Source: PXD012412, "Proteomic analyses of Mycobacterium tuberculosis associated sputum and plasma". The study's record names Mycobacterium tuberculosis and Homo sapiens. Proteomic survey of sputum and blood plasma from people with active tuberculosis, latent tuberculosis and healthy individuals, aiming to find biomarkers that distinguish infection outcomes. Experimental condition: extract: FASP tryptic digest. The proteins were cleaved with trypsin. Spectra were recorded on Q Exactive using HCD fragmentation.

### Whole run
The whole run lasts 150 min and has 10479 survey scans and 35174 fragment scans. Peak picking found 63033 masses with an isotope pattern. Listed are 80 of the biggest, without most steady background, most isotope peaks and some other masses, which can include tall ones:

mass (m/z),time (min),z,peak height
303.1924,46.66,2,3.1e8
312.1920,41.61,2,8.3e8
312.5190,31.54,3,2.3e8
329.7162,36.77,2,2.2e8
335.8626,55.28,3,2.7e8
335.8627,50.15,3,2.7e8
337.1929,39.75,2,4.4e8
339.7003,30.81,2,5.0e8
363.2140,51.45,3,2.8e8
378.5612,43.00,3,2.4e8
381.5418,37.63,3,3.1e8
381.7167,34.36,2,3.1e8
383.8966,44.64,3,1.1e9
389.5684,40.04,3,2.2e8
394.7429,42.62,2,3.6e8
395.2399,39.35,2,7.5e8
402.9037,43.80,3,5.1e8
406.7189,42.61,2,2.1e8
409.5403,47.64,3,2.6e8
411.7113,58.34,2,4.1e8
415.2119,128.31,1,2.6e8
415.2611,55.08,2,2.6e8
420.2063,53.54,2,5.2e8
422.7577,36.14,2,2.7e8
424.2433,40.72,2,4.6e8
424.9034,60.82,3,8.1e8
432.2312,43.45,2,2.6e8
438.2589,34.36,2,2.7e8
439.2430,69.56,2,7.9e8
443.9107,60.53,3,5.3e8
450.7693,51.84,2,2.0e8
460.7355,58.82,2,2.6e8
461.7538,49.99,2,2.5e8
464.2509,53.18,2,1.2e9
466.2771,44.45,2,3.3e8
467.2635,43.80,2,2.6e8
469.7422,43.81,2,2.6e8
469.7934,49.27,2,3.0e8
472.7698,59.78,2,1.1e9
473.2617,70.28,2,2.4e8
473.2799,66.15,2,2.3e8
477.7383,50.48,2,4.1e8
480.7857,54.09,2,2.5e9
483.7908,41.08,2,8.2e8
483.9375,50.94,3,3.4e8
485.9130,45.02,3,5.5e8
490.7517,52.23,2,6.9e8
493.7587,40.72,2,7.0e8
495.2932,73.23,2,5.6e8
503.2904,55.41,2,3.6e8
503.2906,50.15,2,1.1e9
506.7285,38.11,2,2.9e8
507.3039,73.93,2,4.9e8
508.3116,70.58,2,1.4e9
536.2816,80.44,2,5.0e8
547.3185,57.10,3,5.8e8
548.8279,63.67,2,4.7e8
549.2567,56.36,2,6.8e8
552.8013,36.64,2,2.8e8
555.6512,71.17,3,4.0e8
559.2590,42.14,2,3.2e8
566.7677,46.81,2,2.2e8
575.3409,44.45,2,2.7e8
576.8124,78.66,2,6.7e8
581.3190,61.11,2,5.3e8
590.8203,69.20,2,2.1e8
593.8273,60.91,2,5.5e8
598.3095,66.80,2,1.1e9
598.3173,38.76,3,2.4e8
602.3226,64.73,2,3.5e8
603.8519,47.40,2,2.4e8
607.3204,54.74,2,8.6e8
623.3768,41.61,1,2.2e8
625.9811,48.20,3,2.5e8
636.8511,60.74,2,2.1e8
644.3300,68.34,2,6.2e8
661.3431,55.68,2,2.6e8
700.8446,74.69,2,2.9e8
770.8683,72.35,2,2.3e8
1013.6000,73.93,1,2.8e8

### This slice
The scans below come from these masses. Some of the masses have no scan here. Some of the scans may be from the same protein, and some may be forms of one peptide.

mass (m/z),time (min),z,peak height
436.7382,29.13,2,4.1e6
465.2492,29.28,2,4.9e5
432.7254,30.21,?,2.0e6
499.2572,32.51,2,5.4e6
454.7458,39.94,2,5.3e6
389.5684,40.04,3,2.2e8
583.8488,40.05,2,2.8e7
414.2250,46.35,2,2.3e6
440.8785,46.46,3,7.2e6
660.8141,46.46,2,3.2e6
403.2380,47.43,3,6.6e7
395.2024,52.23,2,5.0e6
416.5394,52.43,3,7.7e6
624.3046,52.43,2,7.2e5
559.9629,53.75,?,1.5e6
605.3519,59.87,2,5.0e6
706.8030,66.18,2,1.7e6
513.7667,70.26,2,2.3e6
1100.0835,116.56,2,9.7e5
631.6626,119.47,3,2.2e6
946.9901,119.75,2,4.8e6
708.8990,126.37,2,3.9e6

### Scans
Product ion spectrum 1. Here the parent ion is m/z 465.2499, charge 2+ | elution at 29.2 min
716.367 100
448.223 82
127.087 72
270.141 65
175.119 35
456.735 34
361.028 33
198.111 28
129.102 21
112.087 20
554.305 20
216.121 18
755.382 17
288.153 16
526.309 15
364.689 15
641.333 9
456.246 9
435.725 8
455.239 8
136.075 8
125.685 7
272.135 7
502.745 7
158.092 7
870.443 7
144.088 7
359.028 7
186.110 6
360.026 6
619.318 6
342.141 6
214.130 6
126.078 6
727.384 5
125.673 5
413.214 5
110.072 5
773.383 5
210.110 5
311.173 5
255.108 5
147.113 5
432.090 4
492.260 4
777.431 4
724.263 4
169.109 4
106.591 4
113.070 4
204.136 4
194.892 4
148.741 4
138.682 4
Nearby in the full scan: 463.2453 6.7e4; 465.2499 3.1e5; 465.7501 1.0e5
Interpreted peaks: y(7) (716.367), y(1) (175.119), prec-NH3²⁺ (456.735), imm R-NH3 (112.087), b(5) (554.305), b(7) (755.382), a(5) (526.309), b(6) (641.333), prec-H2O²⁺ (456.246), b(4) (455.239), y(2)-NH3 (272.135), y(1)-NH3 (158.092), y(6) (619.318), b(1) (214.130), a(7) (727.384)
Suggested sequence: [Carbamidomethyl]-RPSGVSNR
How sure: 80%
Not ruled out: -
Protein: Immunoglobulin lambda variable 2-23 (IGLV2-23, P01705) (or a close relative), if the peptide is right

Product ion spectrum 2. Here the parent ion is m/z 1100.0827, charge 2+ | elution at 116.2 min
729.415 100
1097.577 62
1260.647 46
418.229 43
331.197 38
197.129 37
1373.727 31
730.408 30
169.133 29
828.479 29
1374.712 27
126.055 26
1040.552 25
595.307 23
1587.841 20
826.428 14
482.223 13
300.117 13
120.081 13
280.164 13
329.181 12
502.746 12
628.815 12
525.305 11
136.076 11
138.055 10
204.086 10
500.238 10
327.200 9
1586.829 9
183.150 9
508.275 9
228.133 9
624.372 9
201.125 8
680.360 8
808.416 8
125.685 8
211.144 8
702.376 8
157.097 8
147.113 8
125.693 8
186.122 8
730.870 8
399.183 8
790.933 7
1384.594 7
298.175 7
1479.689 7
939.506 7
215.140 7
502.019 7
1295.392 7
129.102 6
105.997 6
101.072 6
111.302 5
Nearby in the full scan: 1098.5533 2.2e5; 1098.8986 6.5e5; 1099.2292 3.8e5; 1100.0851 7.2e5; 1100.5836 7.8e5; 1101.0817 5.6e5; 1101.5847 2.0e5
Interpreted peaks: y(7) (729.415), y(11) (1097.577), y(12) (1260.647), y(4) (418.229), y(3) (331.197), internal PV (197.129), y(13) (1373.727), internal PV-CO (169.133), y(8) (828.479), y(10) (1040.552), b(6)-H2O (595.307), b(8) (826.428), b(5)-H2O (482.223), b(3) (300.117), internal PVT-H2O (280.164), internal TLN (329.181), internal PVTLN (525.305), imm Y (136.076), b(5) (500.238), internal LNV (327.200), y(15) (1586.829), internal LN (228.133), internal PVTLNV (624.372), internal VT (201.125), b(8)-H2O (808.416), y(1) (147.113), b(4) (399.183), internal PVT (298.175), b(9) (939.506), internal TL (215.140), y(1)-H2O (129.102)
Suggested sequence: SDPVTLNVLYGPDVPTISPSK
How sure: 99%
Not ruled out: -
Protein: Cell adhesion molecule CEACAM6 (CEACAM6, P40199)

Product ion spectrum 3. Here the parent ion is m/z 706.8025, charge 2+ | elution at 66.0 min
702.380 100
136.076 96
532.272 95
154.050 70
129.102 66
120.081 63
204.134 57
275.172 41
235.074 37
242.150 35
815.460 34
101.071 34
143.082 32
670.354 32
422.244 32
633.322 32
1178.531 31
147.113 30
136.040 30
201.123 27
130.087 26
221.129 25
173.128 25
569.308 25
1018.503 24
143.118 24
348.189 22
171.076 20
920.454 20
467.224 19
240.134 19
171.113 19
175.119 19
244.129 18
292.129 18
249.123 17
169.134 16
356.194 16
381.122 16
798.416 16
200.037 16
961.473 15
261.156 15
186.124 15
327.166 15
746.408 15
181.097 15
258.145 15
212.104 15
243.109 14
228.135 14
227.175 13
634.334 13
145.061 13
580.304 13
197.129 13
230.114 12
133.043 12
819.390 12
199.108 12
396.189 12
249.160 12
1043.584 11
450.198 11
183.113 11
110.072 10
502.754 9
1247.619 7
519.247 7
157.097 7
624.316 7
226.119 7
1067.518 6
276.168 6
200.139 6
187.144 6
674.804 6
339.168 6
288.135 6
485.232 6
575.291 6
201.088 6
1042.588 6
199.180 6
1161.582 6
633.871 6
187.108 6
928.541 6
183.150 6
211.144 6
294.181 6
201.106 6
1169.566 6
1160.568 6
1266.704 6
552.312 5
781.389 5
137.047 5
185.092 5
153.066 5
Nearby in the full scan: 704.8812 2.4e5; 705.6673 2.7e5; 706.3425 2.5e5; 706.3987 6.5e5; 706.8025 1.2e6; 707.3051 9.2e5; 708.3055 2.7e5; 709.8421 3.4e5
Interpreted peaks: imm Y (136.076), y(1)-H2O (129.102), imm F (120.081), y(2) (204.134), y(3) (275.172), b(2) (235.074), imm Q (101.071), y(6) (670.354), y(4) (422.244), y(10) (1178.531), y(1) (147.113), y(1)-NH3 (130.087), y(5) (569.308), y(9) (1018.503), b(2)-CH4SO (171.076), internal C[Carbamidomethyl]GY (381.122), y(7) (798.416), y(8) (961.473), y(2)-H2O (186.124), y(6)-NH3²⁺ (327.166), y(3)-NH3 (258.145), imm C(cam) (133.043), internal TFF (396.189), internal GYQT (450.198), prec-CH4SO²⁺ (674.804), y(2)-NH3 (187.108), y(7)-NH3 (781.389)
Suggested sequence: SM[Oxidation]C[Carbamidomethyl]GYQTFFAGK
How sure: 99%
Not ruled out: -
Protein: N-acetylglucosamine-6-sulfatase (GNS, P15586)
Probable co-eluting peptide: GALQNIIPASTGAAK/2 at m/z 706.40, with b(3) (242.150), y(8) (702.380), y(9) (815.460), y(10) (928.541), y(11) (1042.588)

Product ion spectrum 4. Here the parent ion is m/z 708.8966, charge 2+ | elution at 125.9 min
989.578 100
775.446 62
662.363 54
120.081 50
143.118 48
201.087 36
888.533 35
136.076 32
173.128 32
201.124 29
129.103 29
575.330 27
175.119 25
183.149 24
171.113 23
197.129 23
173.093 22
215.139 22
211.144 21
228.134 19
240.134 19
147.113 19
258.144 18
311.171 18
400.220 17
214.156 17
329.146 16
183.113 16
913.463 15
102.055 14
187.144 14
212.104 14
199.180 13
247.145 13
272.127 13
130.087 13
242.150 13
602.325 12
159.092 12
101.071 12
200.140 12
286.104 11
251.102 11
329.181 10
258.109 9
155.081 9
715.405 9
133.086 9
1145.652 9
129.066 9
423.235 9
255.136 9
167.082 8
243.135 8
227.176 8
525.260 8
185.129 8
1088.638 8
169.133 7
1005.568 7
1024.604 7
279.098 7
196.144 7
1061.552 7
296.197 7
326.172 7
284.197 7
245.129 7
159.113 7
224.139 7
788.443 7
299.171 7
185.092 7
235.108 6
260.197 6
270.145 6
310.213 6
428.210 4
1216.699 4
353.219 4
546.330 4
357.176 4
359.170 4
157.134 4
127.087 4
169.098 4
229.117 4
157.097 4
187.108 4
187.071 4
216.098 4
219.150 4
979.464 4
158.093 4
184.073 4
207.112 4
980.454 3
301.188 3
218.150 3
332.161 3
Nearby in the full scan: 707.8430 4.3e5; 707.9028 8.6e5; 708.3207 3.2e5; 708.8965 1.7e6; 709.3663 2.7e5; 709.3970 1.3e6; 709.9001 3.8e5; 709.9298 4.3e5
Interpreted peaks: y(9) (989.578), y(7) (775.446), y(6) (662.363), imm F (120.081), b(2) (201.087), y(8) (888.533), y(5) (575.330), y(1) (175.119), a(2) (173.093), internal AGV (228.134), internal GVT-H2O (240.134), internal GVT (258.144), a(5) (400.220), b(4) (329.146), imm E (102.055), b(3) (272.127), internal AGVT (329.181), internal EAG (258.109), y(11) (1145.652), y(10) (1088.638), b(5) (428.210), y(12) (1216.699), internal EAGV (357.176), y(1)-NH3 (158.093), internal SPF (332.161)
Suggested sequence: AEAGVTLISPFVGR
How sure: 99%
Not ruled out: -
Protein: Transaldolase (TALDO1, P37837)

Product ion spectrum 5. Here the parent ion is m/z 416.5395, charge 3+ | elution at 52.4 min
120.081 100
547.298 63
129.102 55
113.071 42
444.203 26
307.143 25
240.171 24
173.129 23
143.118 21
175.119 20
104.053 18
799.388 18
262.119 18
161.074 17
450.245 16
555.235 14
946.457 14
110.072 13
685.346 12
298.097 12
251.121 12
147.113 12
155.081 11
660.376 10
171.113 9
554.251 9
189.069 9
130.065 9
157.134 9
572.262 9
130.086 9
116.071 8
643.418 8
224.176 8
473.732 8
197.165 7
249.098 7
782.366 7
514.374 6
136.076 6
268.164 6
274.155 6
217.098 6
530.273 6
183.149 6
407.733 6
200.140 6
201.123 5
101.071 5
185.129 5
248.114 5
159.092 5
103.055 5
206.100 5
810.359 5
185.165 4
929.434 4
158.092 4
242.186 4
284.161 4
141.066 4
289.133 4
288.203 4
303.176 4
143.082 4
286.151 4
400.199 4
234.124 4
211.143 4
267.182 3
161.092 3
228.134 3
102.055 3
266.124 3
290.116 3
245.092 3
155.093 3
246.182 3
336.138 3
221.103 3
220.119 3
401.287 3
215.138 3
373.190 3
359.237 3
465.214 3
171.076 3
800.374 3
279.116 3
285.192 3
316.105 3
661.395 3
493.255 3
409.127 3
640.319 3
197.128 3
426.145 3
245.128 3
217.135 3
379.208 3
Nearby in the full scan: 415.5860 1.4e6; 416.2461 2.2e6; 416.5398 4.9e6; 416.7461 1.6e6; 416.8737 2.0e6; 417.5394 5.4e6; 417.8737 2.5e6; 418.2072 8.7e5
Interpreted peaks: imm F (120.081), y(1)-H2O (129.102), y(3) (444.203), y(2) (307.143), a(2) (143.118), imm M (104.053), y(6) (799.388), y(4)-NH3 (555.235), y(7) (946.457), imm H (110.072), y(5) (685.346), y(1) (147.113), b(2) (171.113), y(4)-H2O (554.251), y(4) (572.262), y(1)-NH3 (130.086), y(7)²⁺ (473.732), y(6)-NH3 (782.366), imm Q (101.071), y(7)-NH3 (929.434), y(2)-H2O (289.133), y(6)²⁺ (400.199), y(2)-NH3 (290.116), internal GMF (336.138), y(7)-NH3²⁺ (465.214), internal NIQH (493.255), internal IQH (379.208)
Suggested sequence: LGMFNIQHC[Carbamidomethyl]K
How sure: 99%
Not ruled out: -
Protein: Alpha-1-antitrypsin (SERPINA1, P01009)

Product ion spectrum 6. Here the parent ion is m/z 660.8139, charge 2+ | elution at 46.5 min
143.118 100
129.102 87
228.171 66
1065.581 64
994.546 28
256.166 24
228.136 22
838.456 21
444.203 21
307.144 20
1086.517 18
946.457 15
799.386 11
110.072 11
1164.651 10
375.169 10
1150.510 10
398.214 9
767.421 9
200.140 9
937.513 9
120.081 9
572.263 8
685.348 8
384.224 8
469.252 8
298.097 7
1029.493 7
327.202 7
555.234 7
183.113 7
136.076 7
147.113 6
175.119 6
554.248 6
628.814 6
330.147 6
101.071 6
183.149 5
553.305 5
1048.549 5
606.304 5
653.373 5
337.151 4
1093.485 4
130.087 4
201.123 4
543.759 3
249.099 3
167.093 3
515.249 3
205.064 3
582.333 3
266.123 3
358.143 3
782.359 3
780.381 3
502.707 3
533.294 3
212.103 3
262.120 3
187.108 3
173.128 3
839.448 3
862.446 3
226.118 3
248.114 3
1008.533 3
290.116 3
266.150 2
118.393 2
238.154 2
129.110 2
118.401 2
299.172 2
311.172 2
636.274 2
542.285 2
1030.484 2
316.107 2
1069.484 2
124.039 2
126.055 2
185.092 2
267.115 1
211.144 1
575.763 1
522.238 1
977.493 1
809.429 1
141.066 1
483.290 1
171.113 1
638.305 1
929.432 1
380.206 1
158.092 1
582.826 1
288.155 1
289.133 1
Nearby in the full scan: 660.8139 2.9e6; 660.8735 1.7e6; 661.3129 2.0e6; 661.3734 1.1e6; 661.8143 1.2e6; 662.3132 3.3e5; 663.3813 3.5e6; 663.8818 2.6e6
Compared with scan 5, this peptide measures about 73.02 Da heavier. The peaks in common include that scan's y(1), y(2), y(3), y(4), y(5), y(6) and y(7).
Interpreted peaks: a(1) (143.118), y(1)-H2O (129.102), b(2) (228.136), y(3) (444.203), y(2) (307.144), y(9)-CH4SO (1086.517), y(7) (946.457), y(6) (799.386), imm H (110.072), b(3) (375.169), y(9) (1150.510), a(2) (200.140), imm F (120.081), y(4) (572.263), y(5) (685.348), y(8)-CH4SO (1029.493), y(4)-NH3 (555.234), y(1) (147.113), y(4)-H2O (554.248), prec-CH4SO²⁺ (628.814), imm Q (101.071), y(8) (1093.485), y(1)-NH3 (130.087), y(9)-CH4SO²⁺ (543.759), y(6)-NH3 (782.359), y(2)-NH3 (290.116), b(3)-CH4SO (311.172), b(5) (636.274), y(9)²⁺ (575.763), b(4) (522.238), b(1) (171.113), y(7)-NH3 (929.432), y(2)-H2O (289.133)
Suggested sequence: [Carbamidomethyl]-LGM[Oxidation]FNIQHC[Carbamidomethyl]K
How sure: 85%
Not ruled out: -
Protein: Alpha-1-antitrypsin (SERPINA1, P01009)

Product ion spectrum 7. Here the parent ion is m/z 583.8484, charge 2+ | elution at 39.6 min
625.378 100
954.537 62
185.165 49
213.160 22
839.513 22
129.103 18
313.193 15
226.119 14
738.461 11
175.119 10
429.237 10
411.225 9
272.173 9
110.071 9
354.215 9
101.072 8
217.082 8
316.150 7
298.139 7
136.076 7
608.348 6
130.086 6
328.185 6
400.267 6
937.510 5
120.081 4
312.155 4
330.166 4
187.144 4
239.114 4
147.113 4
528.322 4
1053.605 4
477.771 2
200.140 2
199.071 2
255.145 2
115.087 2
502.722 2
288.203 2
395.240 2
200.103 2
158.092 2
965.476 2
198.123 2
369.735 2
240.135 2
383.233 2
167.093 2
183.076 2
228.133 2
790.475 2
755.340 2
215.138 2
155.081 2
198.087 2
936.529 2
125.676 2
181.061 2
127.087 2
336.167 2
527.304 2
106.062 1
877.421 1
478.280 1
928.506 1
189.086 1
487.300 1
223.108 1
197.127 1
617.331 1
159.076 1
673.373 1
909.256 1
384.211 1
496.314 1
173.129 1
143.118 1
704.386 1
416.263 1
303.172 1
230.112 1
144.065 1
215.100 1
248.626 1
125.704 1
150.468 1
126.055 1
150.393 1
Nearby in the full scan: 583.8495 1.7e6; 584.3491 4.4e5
Interpreted peaks: y(5) (625.378), y(8) (954.537), a(2) (185.165), b(2) (213.160), y(7) (839.513), y(5)²⁺ (313.193), internal PQ (226.119), y(6) (738.461), y(1) (175.119), b(4) (429.237), b(4)-H2O (411.225), y(2) (272.173), internal PQK (354.215), imm Q (101.072), internal DT (217.082), internal VDT (316.150), internal VDT-H2O (298.139), y(5)-NH3 (608.348), b(3) (328.185), y(3) (400.267), y(8)-NH3 (937.510), internal DTL-H2O (312.155), internal DTL (330.166), internal TL-CO (187.144), y(4) (528.322), y(9) (1053.605), y(8)²⁺ (477.771), internal DT-H2O (199.071), y(2)-NH3 (255.145), y(1)-NH3 (158.092), internal PQ-CO (198.123), y(6)²⁺ (369.735), internal TL (215.138), y(8)-H2O (936.529), y(9)²⁺ (527.304), internal DT-CO (189.086), internal TL-H2O (197.127)
Suggested sequence: LVDTLPQKPR
How sure: 99%
Not ruled out: -
Protein: Uteroglobin (SCGB1A1, P11684)

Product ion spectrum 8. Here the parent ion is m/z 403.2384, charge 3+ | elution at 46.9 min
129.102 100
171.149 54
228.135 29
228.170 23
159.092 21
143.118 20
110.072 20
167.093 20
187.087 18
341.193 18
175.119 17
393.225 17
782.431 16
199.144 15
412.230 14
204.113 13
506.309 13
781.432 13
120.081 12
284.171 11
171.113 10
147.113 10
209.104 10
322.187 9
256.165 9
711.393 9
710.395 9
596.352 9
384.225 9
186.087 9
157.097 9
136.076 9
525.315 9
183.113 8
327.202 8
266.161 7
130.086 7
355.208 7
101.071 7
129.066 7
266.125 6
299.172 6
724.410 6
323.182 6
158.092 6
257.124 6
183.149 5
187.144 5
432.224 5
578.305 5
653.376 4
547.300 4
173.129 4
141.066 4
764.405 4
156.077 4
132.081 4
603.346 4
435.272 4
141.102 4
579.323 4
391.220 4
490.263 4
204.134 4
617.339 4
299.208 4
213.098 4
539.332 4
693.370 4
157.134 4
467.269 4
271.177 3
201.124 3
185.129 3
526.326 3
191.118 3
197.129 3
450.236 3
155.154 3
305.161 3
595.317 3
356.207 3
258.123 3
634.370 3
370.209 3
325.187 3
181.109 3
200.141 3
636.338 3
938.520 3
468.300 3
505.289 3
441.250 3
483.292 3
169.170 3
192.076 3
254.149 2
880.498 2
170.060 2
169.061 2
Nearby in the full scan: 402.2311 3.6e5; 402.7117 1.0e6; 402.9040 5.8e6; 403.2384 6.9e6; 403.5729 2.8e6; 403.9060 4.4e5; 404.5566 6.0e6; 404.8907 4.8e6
Interpreted peaks: b(2) (228.135), y(1) (175.119), y(8) M+1 (782.431), y(8) (781.432), b(3) (327.202), y(1)-NH3 (158.092), y(8)-NH3 (764.405), b(6)-H2O (579.323), y(8)²⁺ (391.220), a(3) (299.208), a(2) (200.141), y(9) (880.498)
Suggested sequence: LNVVNGGPAIPR isolated at M+1
How sure: 60%
Not ruled out: -
Protein: Uncharacterized protein (ERS007657_01542, A0A0U0QI37, Mycobacterium tuberculosis), if the peptide is right

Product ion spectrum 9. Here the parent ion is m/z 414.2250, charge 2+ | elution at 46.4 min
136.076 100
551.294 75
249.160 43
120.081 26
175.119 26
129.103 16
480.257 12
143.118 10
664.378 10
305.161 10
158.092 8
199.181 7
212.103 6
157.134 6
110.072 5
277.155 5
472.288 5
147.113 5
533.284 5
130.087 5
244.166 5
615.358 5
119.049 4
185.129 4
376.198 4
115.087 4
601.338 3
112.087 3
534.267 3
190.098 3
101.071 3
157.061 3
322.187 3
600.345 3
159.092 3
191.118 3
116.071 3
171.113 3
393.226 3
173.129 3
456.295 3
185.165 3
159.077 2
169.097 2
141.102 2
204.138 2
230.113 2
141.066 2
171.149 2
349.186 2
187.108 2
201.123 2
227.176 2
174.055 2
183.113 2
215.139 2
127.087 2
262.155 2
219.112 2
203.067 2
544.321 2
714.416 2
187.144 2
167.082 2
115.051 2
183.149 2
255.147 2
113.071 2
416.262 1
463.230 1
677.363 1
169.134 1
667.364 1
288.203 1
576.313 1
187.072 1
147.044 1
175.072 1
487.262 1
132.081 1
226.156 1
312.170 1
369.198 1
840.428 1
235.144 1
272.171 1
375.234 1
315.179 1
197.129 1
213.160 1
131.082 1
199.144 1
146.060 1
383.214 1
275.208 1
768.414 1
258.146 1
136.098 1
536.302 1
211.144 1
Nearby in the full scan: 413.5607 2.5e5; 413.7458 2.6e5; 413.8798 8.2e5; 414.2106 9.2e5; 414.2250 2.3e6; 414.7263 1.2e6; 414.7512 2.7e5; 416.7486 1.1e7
Interpreted peaks: imm Y (136.076), y(5) (551.294), a(2) (249.160), imm F (120.081), y(1) (175.119), y(4) (480.257), y(6) (664.378), y(2)-NH3 (305.161), y(1)-NH3 (158.092), internal ASA-H2O (212.103), internal IA-CO (157.134), b(2) (277.155), y(5)-H2O (533.284), internal IA (185.129), y(3)-NH3 (376.198), imm R-NH3 (112.087), y(5)-NH3 (534.267), y(2) (322.187), internal AF-CO (191.118), y(3) (393.226), internal AS (159.077), internal ASA (230.113), internal AS-H2O (141.066), internal AF (219.112), y(4)-NH3 (463.230), internal AS-CO (131.082)
Suggested sequence: YIASAFR
How sure: 99%
Not ruled out: -
Protein: Alpha-1-acid glycoprotein 1 (ORM1, P02763) (or a close relative)

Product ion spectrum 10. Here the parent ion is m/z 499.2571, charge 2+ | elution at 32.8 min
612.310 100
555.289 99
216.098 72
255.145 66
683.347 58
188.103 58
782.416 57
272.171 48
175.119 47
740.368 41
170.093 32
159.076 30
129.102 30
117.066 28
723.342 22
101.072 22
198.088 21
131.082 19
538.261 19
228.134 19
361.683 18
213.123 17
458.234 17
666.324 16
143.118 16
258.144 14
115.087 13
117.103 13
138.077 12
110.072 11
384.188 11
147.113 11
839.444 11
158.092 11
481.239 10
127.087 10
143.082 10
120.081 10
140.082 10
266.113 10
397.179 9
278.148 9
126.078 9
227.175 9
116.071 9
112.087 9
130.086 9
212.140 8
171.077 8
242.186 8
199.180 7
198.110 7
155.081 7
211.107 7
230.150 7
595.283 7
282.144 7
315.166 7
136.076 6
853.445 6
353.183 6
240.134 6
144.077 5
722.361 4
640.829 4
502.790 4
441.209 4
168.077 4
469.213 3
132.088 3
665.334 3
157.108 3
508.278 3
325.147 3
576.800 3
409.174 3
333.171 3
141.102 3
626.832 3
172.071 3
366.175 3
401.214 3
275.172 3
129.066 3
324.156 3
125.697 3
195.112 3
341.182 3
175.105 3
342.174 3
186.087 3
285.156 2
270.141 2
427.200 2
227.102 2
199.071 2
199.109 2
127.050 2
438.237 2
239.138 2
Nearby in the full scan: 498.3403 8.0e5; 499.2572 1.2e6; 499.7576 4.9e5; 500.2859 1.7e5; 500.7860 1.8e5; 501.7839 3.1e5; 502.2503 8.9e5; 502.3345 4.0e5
Interpreted peaks: y(5) (555.289), b(2) (216.098), y(6) (683.347), a(2) (188.103), y(7) (782.416), y(1) (175.119), a(1) (117.066), imm Q (101.072), b(2)-H2O (198.088), y(5)-NH3 (538.261), y(6)-NH3 (666.324), y(3)-NH3 (384.188), y(1)-NH3 (158.092), y(4)-NH3 (481.239), y(5)²⁺ (278.148), imm R-NH3 (112.087), b(3) (315.166), y(8) (853.445), y(6)-H2O (665.334), y(1)-H2O (157.108), y(6)-H2O²⁺ (333.171), y(3) (401.214), internal PPE (324.156), y(6)²⁺ (342.174), internal VQG (285.156)
Suggested sequence: [Carbamidomethyl]-SAVQGPPER
How sure: 40%
Not ruled out: SAVQGPPE[Carbamidomethyl]R (prob. 30%)
The fragments leave the site open.
Protein: Immunoglobulin heavy constant alpha 1 (IGHA1, P01876) (or a close relative), if the peptide is right

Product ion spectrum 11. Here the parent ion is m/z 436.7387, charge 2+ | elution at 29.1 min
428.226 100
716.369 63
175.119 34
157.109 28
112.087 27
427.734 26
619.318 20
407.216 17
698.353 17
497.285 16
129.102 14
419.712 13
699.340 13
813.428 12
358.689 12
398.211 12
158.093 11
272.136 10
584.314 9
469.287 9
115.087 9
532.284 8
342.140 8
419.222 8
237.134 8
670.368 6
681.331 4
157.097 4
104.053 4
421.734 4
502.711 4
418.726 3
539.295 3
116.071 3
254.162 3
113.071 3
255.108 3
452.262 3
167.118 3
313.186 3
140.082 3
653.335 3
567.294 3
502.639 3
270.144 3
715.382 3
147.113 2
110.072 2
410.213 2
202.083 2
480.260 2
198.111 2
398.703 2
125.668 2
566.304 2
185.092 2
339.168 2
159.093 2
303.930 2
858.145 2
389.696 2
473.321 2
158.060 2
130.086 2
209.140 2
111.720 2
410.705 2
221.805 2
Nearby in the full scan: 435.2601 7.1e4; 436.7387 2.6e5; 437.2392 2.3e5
Interpreted peaks: prec-NH3²⁺ (428.226), y(7) (716.369), y(1) (175.119), y(1)-H2O (157.109), imm R-NH3 (112.087), prec-H2O²⁺ (427.734), y(6) (619.318), b(7) (698.353), b(5) (497.285), internal GV-CO (129.102), y(7)-NH3 (699.340), y(7)²⁺ (358.689), b(4) (398.211), y(1)-NH3 (158.093), y(2)-NH3 (272.136), b(6) (584.314), a(5) (469.287), y(5) (532.284), b(2)-NH3 (237.134), a(7) (670.368), b(7)-NH3 (681.331), internal GV (157.097), b(2) (254.162), b(6)-NH3 (567.294), internal SN (202.083), b(5)-NH3 (480.260), b(6)-H2O (566.304), internal PS (185.092)
Suggested sequence: RPSGVSNR
How sure: 99%
Not ruled out: -
Protein: Immunoglobulin lambda variable 2-23 (IGLV2-23, P01705) (or a close relative)

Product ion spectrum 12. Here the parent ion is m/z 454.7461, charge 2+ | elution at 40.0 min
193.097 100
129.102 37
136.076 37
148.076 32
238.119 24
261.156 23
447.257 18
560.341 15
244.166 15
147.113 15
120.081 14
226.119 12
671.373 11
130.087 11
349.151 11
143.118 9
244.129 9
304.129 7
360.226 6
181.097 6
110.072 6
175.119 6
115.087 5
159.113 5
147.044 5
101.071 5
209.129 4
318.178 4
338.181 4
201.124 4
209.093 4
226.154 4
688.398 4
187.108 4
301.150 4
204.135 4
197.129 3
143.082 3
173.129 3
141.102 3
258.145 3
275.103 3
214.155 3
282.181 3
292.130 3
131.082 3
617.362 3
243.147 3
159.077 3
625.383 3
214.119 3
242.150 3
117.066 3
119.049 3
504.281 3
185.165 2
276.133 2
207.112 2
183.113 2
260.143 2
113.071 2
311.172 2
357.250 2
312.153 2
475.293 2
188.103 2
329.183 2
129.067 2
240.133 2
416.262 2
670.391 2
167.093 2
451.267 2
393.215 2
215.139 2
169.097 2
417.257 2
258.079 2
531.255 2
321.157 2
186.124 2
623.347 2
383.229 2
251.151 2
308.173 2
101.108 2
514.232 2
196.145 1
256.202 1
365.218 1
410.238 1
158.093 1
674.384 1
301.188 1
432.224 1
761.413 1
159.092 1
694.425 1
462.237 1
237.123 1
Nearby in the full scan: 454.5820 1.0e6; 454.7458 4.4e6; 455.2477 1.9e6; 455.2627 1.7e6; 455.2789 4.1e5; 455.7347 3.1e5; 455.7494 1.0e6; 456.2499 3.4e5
Interpreted peaks: a(1) (193.097), y(1)-H2O (129.102), imm Y (136.076), y(2) (261.156), y(4) (447.257), y(5) (560.341), y(1) (147.113), y(6)-NH3 (671.373), y(1)-NH3 (130.087), b(2) (349.151), y(2)-NH3 (244.129), y(3) (360.226), internal SV-CO (159.113), imm Q (101.071), internal IS (201.124), y(6) (688.398), internal SV (187.108), internal SVN (301.150), internal IS-CO (173.129), internal QI-CO (214.155), y(2)-H2O (243.147), internal VN (214.119), internal QI (242.150), internal IS-H2O (183.113), internal QIS-H2O (311.172), internal QIS (329.183), y(6)-H2O (670.391), internal SV-H2O (169.097), b(4)-H2O (531.255), a(2) (321.157), internal VN-CO (186.124), imm K (101.108), b(3) (462.237)
Suggested sequence: [Carbamidomethyl]-YQISVNK
How sure: 90%
Not ruled out: -
Protein: Fibrinogen beta chain (FGB, P02675)

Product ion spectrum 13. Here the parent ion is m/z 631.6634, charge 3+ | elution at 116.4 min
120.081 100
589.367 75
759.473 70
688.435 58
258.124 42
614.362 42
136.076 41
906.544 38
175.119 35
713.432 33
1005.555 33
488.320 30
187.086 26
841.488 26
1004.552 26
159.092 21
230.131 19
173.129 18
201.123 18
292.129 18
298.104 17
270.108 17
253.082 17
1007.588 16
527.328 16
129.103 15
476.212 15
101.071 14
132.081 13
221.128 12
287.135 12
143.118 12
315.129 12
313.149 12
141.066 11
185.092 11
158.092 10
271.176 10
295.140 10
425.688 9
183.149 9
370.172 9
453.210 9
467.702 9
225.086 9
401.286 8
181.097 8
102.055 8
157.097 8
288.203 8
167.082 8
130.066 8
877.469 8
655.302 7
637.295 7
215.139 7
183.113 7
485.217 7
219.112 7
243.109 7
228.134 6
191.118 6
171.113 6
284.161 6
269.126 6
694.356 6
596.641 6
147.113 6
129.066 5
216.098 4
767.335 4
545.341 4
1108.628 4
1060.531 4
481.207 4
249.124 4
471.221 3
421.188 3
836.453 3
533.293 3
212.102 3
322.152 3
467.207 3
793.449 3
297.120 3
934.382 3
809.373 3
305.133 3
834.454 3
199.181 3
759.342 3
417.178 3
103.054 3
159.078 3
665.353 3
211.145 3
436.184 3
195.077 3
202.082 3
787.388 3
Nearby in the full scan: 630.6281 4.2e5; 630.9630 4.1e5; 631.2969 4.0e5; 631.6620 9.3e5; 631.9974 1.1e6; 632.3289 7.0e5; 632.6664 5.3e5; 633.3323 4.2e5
Interpreted peaks: imm F (120.081), y(5) (589.367), y(7) (759.473), y(6) (688.435), y(8) (906.544), y(1) (175.119), y(4) (488.320), b(2)-NH3 (298.104), y(9) (1007.588), a(1) (101.071), a(2) (287.135), b(2) (315.129), internal PSQ (313.149), y(1)-NH3 (158.092), y(2)-NH3 (271.176), internal PSQ-H2O (295.140), internal PSQG (370.172), y(3) (401.286), y(2) (288.203), b(7)-H2O (767.335), y(10) (1108.628), b(4)-H2O (481.207), internal PSQGT (471.221), b(2)-H2O (297.120)
Suggested sequence: QE[Carbamidomethyl]PSQGTTTFAVTSILR
How sure: 60%
Not ruled out: [Carbamidomethyl]-QEPSQGTTTFAVTSILR (prob. 15%)
The fragments leave the site open.
Protein: Immunoglobulin heavy constant alpha 1 (IGHA1, P01876), if the peptide is right

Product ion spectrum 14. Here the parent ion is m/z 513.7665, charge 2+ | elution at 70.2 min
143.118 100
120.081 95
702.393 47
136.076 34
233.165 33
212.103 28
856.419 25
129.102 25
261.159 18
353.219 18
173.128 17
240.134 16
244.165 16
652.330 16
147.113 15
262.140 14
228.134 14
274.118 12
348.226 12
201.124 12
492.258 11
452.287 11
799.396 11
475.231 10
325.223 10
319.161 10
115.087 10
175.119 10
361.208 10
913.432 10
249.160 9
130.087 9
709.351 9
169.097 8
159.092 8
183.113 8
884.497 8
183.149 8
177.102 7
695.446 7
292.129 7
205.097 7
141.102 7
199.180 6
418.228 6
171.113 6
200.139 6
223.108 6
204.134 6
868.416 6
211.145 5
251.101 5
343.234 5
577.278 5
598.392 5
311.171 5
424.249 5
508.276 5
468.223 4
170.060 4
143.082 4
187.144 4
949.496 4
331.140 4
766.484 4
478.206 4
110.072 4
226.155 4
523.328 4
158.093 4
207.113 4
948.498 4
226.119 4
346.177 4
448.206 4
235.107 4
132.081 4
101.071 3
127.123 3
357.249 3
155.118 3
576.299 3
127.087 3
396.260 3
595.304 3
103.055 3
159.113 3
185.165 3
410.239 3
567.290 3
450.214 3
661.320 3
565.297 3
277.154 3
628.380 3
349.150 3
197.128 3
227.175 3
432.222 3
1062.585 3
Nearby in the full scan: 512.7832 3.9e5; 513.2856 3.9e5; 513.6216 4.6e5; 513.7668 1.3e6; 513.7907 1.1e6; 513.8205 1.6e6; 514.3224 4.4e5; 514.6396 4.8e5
Interpreted peaks: a(1) (143.118), imm F (120.081), y(8) (856.419), y(1)-H2O (129.102), y(6) (652.330), y(1) (147.113), y(2) (262.140), b(2) (228.134), internal FGS-H2O (274.118), y(7) (799.396), y(3) (361.208), y(1)-NH3 (130.087), internal FGS (292.129), b(1) (171.113), a(2) (200.139), y(4) (508.276), y(5) (595.304), internal GFGS (349.150), b(4) (432.222)
Suggested sequence: [Carbamidomethyl]-IGFGSFVDK
How sure: 85%
Not ruled out: -
Protein: Integrin beta-2 (ITGB2, P05107) (or a close relative)

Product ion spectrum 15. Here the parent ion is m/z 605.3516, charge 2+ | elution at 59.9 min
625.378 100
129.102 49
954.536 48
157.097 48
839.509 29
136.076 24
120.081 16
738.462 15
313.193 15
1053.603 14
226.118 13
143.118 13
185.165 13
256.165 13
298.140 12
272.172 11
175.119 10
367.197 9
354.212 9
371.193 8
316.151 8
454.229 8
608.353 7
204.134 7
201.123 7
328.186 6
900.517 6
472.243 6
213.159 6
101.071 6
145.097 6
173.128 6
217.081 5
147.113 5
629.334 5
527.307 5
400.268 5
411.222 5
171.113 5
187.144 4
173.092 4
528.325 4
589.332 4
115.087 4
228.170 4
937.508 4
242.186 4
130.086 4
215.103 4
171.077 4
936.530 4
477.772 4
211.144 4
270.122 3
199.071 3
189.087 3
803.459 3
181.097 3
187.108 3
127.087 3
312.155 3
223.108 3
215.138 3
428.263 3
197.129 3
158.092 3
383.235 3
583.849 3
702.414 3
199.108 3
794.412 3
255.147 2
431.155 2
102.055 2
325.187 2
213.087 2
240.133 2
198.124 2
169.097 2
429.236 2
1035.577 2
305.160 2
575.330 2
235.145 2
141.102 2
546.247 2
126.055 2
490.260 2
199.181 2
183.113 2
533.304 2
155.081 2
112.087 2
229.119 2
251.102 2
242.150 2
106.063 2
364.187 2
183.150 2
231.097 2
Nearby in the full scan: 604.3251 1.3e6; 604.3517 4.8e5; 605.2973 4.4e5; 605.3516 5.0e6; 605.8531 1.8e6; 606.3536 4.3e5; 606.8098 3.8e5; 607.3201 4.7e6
Relative to scan 7, this peptide measures about 43.01 Da heavier. Recurring here: scan 7's y(5), y(5)²⁺, y(6), y(7), y(8), y(8)²⁺, y(9) and y(9)²⁺. Shifted by that mass: that scan's b(2) to 256.165, b(3) to 371.193, b(4) to 472.243.
Interpreted peaks: y(5) (625.378), a(1) (129.102), y(8) (954.536), b(1) (157.097), y(7) (839.509), y(6) (738.462), y(5)²⁺ (313.193), y(9) (1053.603), internal PQ (226.118), b(2) (256.165), internal VDT-H2O (298.140), y(2) (272.172), y(1) (175.119), internal PQK (354.212), b(3) (371.193), internal VDT (316.151), b(4)-H2O (454.229), y(5)-NH3 (608.353), b(4) (472.243), imm Q (101.071), internal DT (217.081), y(9)²⁺ (527.307), y(3) (400.268), internal TL-CO (187.144), y(4) (528.325), a(2) (228.170), y(8)-NH3 (937.508), internal VD (215.103), y(8)-H2O (936.530), y(8)²⁺ (477.772), internal LP (211.144), internal DT-H2O (199.071), internal DT-CO (189.087), internal VD-CO (187.108), internal TL (215.138), internal TL-H2O (197.129), y(1)-NH3 (158.092), y(2)-NH3 (255.147), internal PQ-CO (198.124), internal VDTL (429.236), b(9) (1035.577), imm R-NH3 (112.087), internal LP-CO (183.150)
Suggested sequence: [Carbamyl]-LVDTLPQKPR
How sure: 85%
Not ruled out: -
Protein: Uteroglobin (SCGB1A1, P11684)

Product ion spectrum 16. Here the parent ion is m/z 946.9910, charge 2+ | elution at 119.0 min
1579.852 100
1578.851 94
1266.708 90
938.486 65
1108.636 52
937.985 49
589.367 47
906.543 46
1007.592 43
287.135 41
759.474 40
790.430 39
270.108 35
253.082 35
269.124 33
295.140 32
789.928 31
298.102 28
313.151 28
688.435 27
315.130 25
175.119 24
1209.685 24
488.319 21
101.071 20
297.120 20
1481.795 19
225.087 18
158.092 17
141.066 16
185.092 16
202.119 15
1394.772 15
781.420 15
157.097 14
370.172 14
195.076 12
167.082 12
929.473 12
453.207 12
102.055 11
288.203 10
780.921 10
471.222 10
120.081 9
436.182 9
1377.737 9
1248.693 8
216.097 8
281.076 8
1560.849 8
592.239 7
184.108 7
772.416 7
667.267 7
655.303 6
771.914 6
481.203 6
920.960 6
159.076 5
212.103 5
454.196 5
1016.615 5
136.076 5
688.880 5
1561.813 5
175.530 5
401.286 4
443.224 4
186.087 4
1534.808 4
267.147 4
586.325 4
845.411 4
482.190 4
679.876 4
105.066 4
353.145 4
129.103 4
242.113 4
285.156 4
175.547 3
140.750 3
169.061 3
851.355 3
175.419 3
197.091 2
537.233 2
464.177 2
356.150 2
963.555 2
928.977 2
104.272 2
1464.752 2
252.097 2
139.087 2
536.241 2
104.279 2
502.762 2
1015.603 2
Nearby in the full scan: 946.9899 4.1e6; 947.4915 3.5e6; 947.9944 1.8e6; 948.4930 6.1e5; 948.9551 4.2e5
Interpreted peaks: y(15) M+1 (1579.852), y(15) (1578.851), y(12) (1266.708), prec-H2O²⁺ M+1 (938.486), y(10) (1108.636), prec-H2O²⁺ (937.985), y(5) (589.367), y(8) (906.543), y(9) (1007.592), a(2) (287.135), y(7) (759.474), y(15)²⁺ M+1 (790.430), internal PSQ-H2O (295.140), y(15)²⁺ (789.928), b(2)-NH3 (298.102), internal PSQ (313.151), y(6) (688.435), b(2) (315.130), y(1) (175.119), y(11) (1209.685), y(4) (488.319), imm Q (101.071), b(2)-H2O (297.120), y(14) (1481.795), a(1) (158.092), internal GT-H2O (141.066), internal PS (185.092), y(13) (1394.772), y(15)-NH3²⁺ (781.420), internal PS-CO (157.097), internal PSQG (370.172), internal PS-H2O (167.082), imm E (102.055), y(2) (288.203), y(15)-H2O²⁺ (780.921), internal PSQGT (471.222), imm F (120.081), y(13)-NH3 (1377.737), y(12)-H2O (1248.693), internal SQ (216.097), y(15)-H2O (1560.849), b(6)-NH3 (667.267), b(4)-H2O (481.203), internal GT (159.076), y(13)-H2O²⁺ (688.880), y(15)-NH3 (1561.813), y(3) (401.286), b(1) (186.087), b(4)-NH3 (482.190)
Suggested sequence: [Carbamidomethyl]-QEPSQGTTTFAVTSILR
How sure: 40%
Not ruled out: QE[Carbamidomethyl]PSQGTTTFAVTSILR (prob. 35%)
The fragments leave the site open.
Protein: Immunoglobulin heavy constant alpha 1 (IGHA1, P01876), if the peptide is right

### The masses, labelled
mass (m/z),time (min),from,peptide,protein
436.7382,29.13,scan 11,RPSGVSNR,IGLV2-23 (or a close relative)
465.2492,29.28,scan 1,[Carbamidomethyl]-RPSGVSNR (uncertain),"IGLV2-23 (or a close relative), if the peptide is right"
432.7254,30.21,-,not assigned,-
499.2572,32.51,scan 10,[Carbamidomethyl]-SAVQGPPER (only a guess),"IGHA1 (or a close relative), if the peptide is right"
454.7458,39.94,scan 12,[Carbamidomethyl]-YQISVNK,FGB
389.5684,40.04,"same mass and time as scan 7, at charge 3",LVDTLPQKPR,SCGB1A1
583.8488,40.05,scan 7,LVDTLPQKPR,SCGB1A1
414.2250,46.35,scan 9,YIASAFR,ORM1 (or a close relative)
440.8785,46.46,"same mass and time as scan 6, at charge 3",[Carbamidomethyl]-LGM[Oxidation]FNIQHC[Carbamidomethyl]K,SERPINA1
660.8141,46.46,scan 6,[Carbamidomethyl]-LGM[Oxidation]FNIQHC[Carbamidomethyl]K,SERPINA1
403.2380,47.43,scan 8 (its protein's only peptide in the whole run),LNVVNGGPAIPR isolated at M+1 (uncertain),"Uncharacterized protein (A0A0U0QI37), if the peptide is right (rests on one peptide)"
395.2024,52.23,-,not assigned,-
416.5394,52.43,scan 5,LGMFNIQHC[Carbamidomethyl]K,SERPINA1
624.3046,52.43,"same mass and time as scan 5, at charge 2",LGMFNIQHC[Carbamidomethyl]K,SERPINA1
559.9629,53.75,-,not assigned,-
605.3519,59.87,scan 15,[Carbamyl]-LVDTLPQKPR,SCGB1A1
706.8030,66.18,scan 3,SM[Oxidation]C[Carbamidomethyl]GYQTFFAGK,GNS
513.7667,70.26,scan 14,[Carbamidomethyl]-IGFGSFVDK,ITGB2 (or a close relative)
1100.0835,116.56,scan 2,SDPVTLNVLYGPDVPTISPSK,CEACAM6
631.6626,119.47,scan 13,QE[Carbamidomethyl]PSQGTTTFAVTSILR (uncertain),"IGHA1, if the peptide is right"
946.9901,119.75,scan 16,[Carbamidomethyl]-QEPSQGTTTFAVTSILR (only a guess),"IGHA1, if the peptide is right"
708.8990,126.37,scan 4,AEAGVTLISPFVGR,TALDO1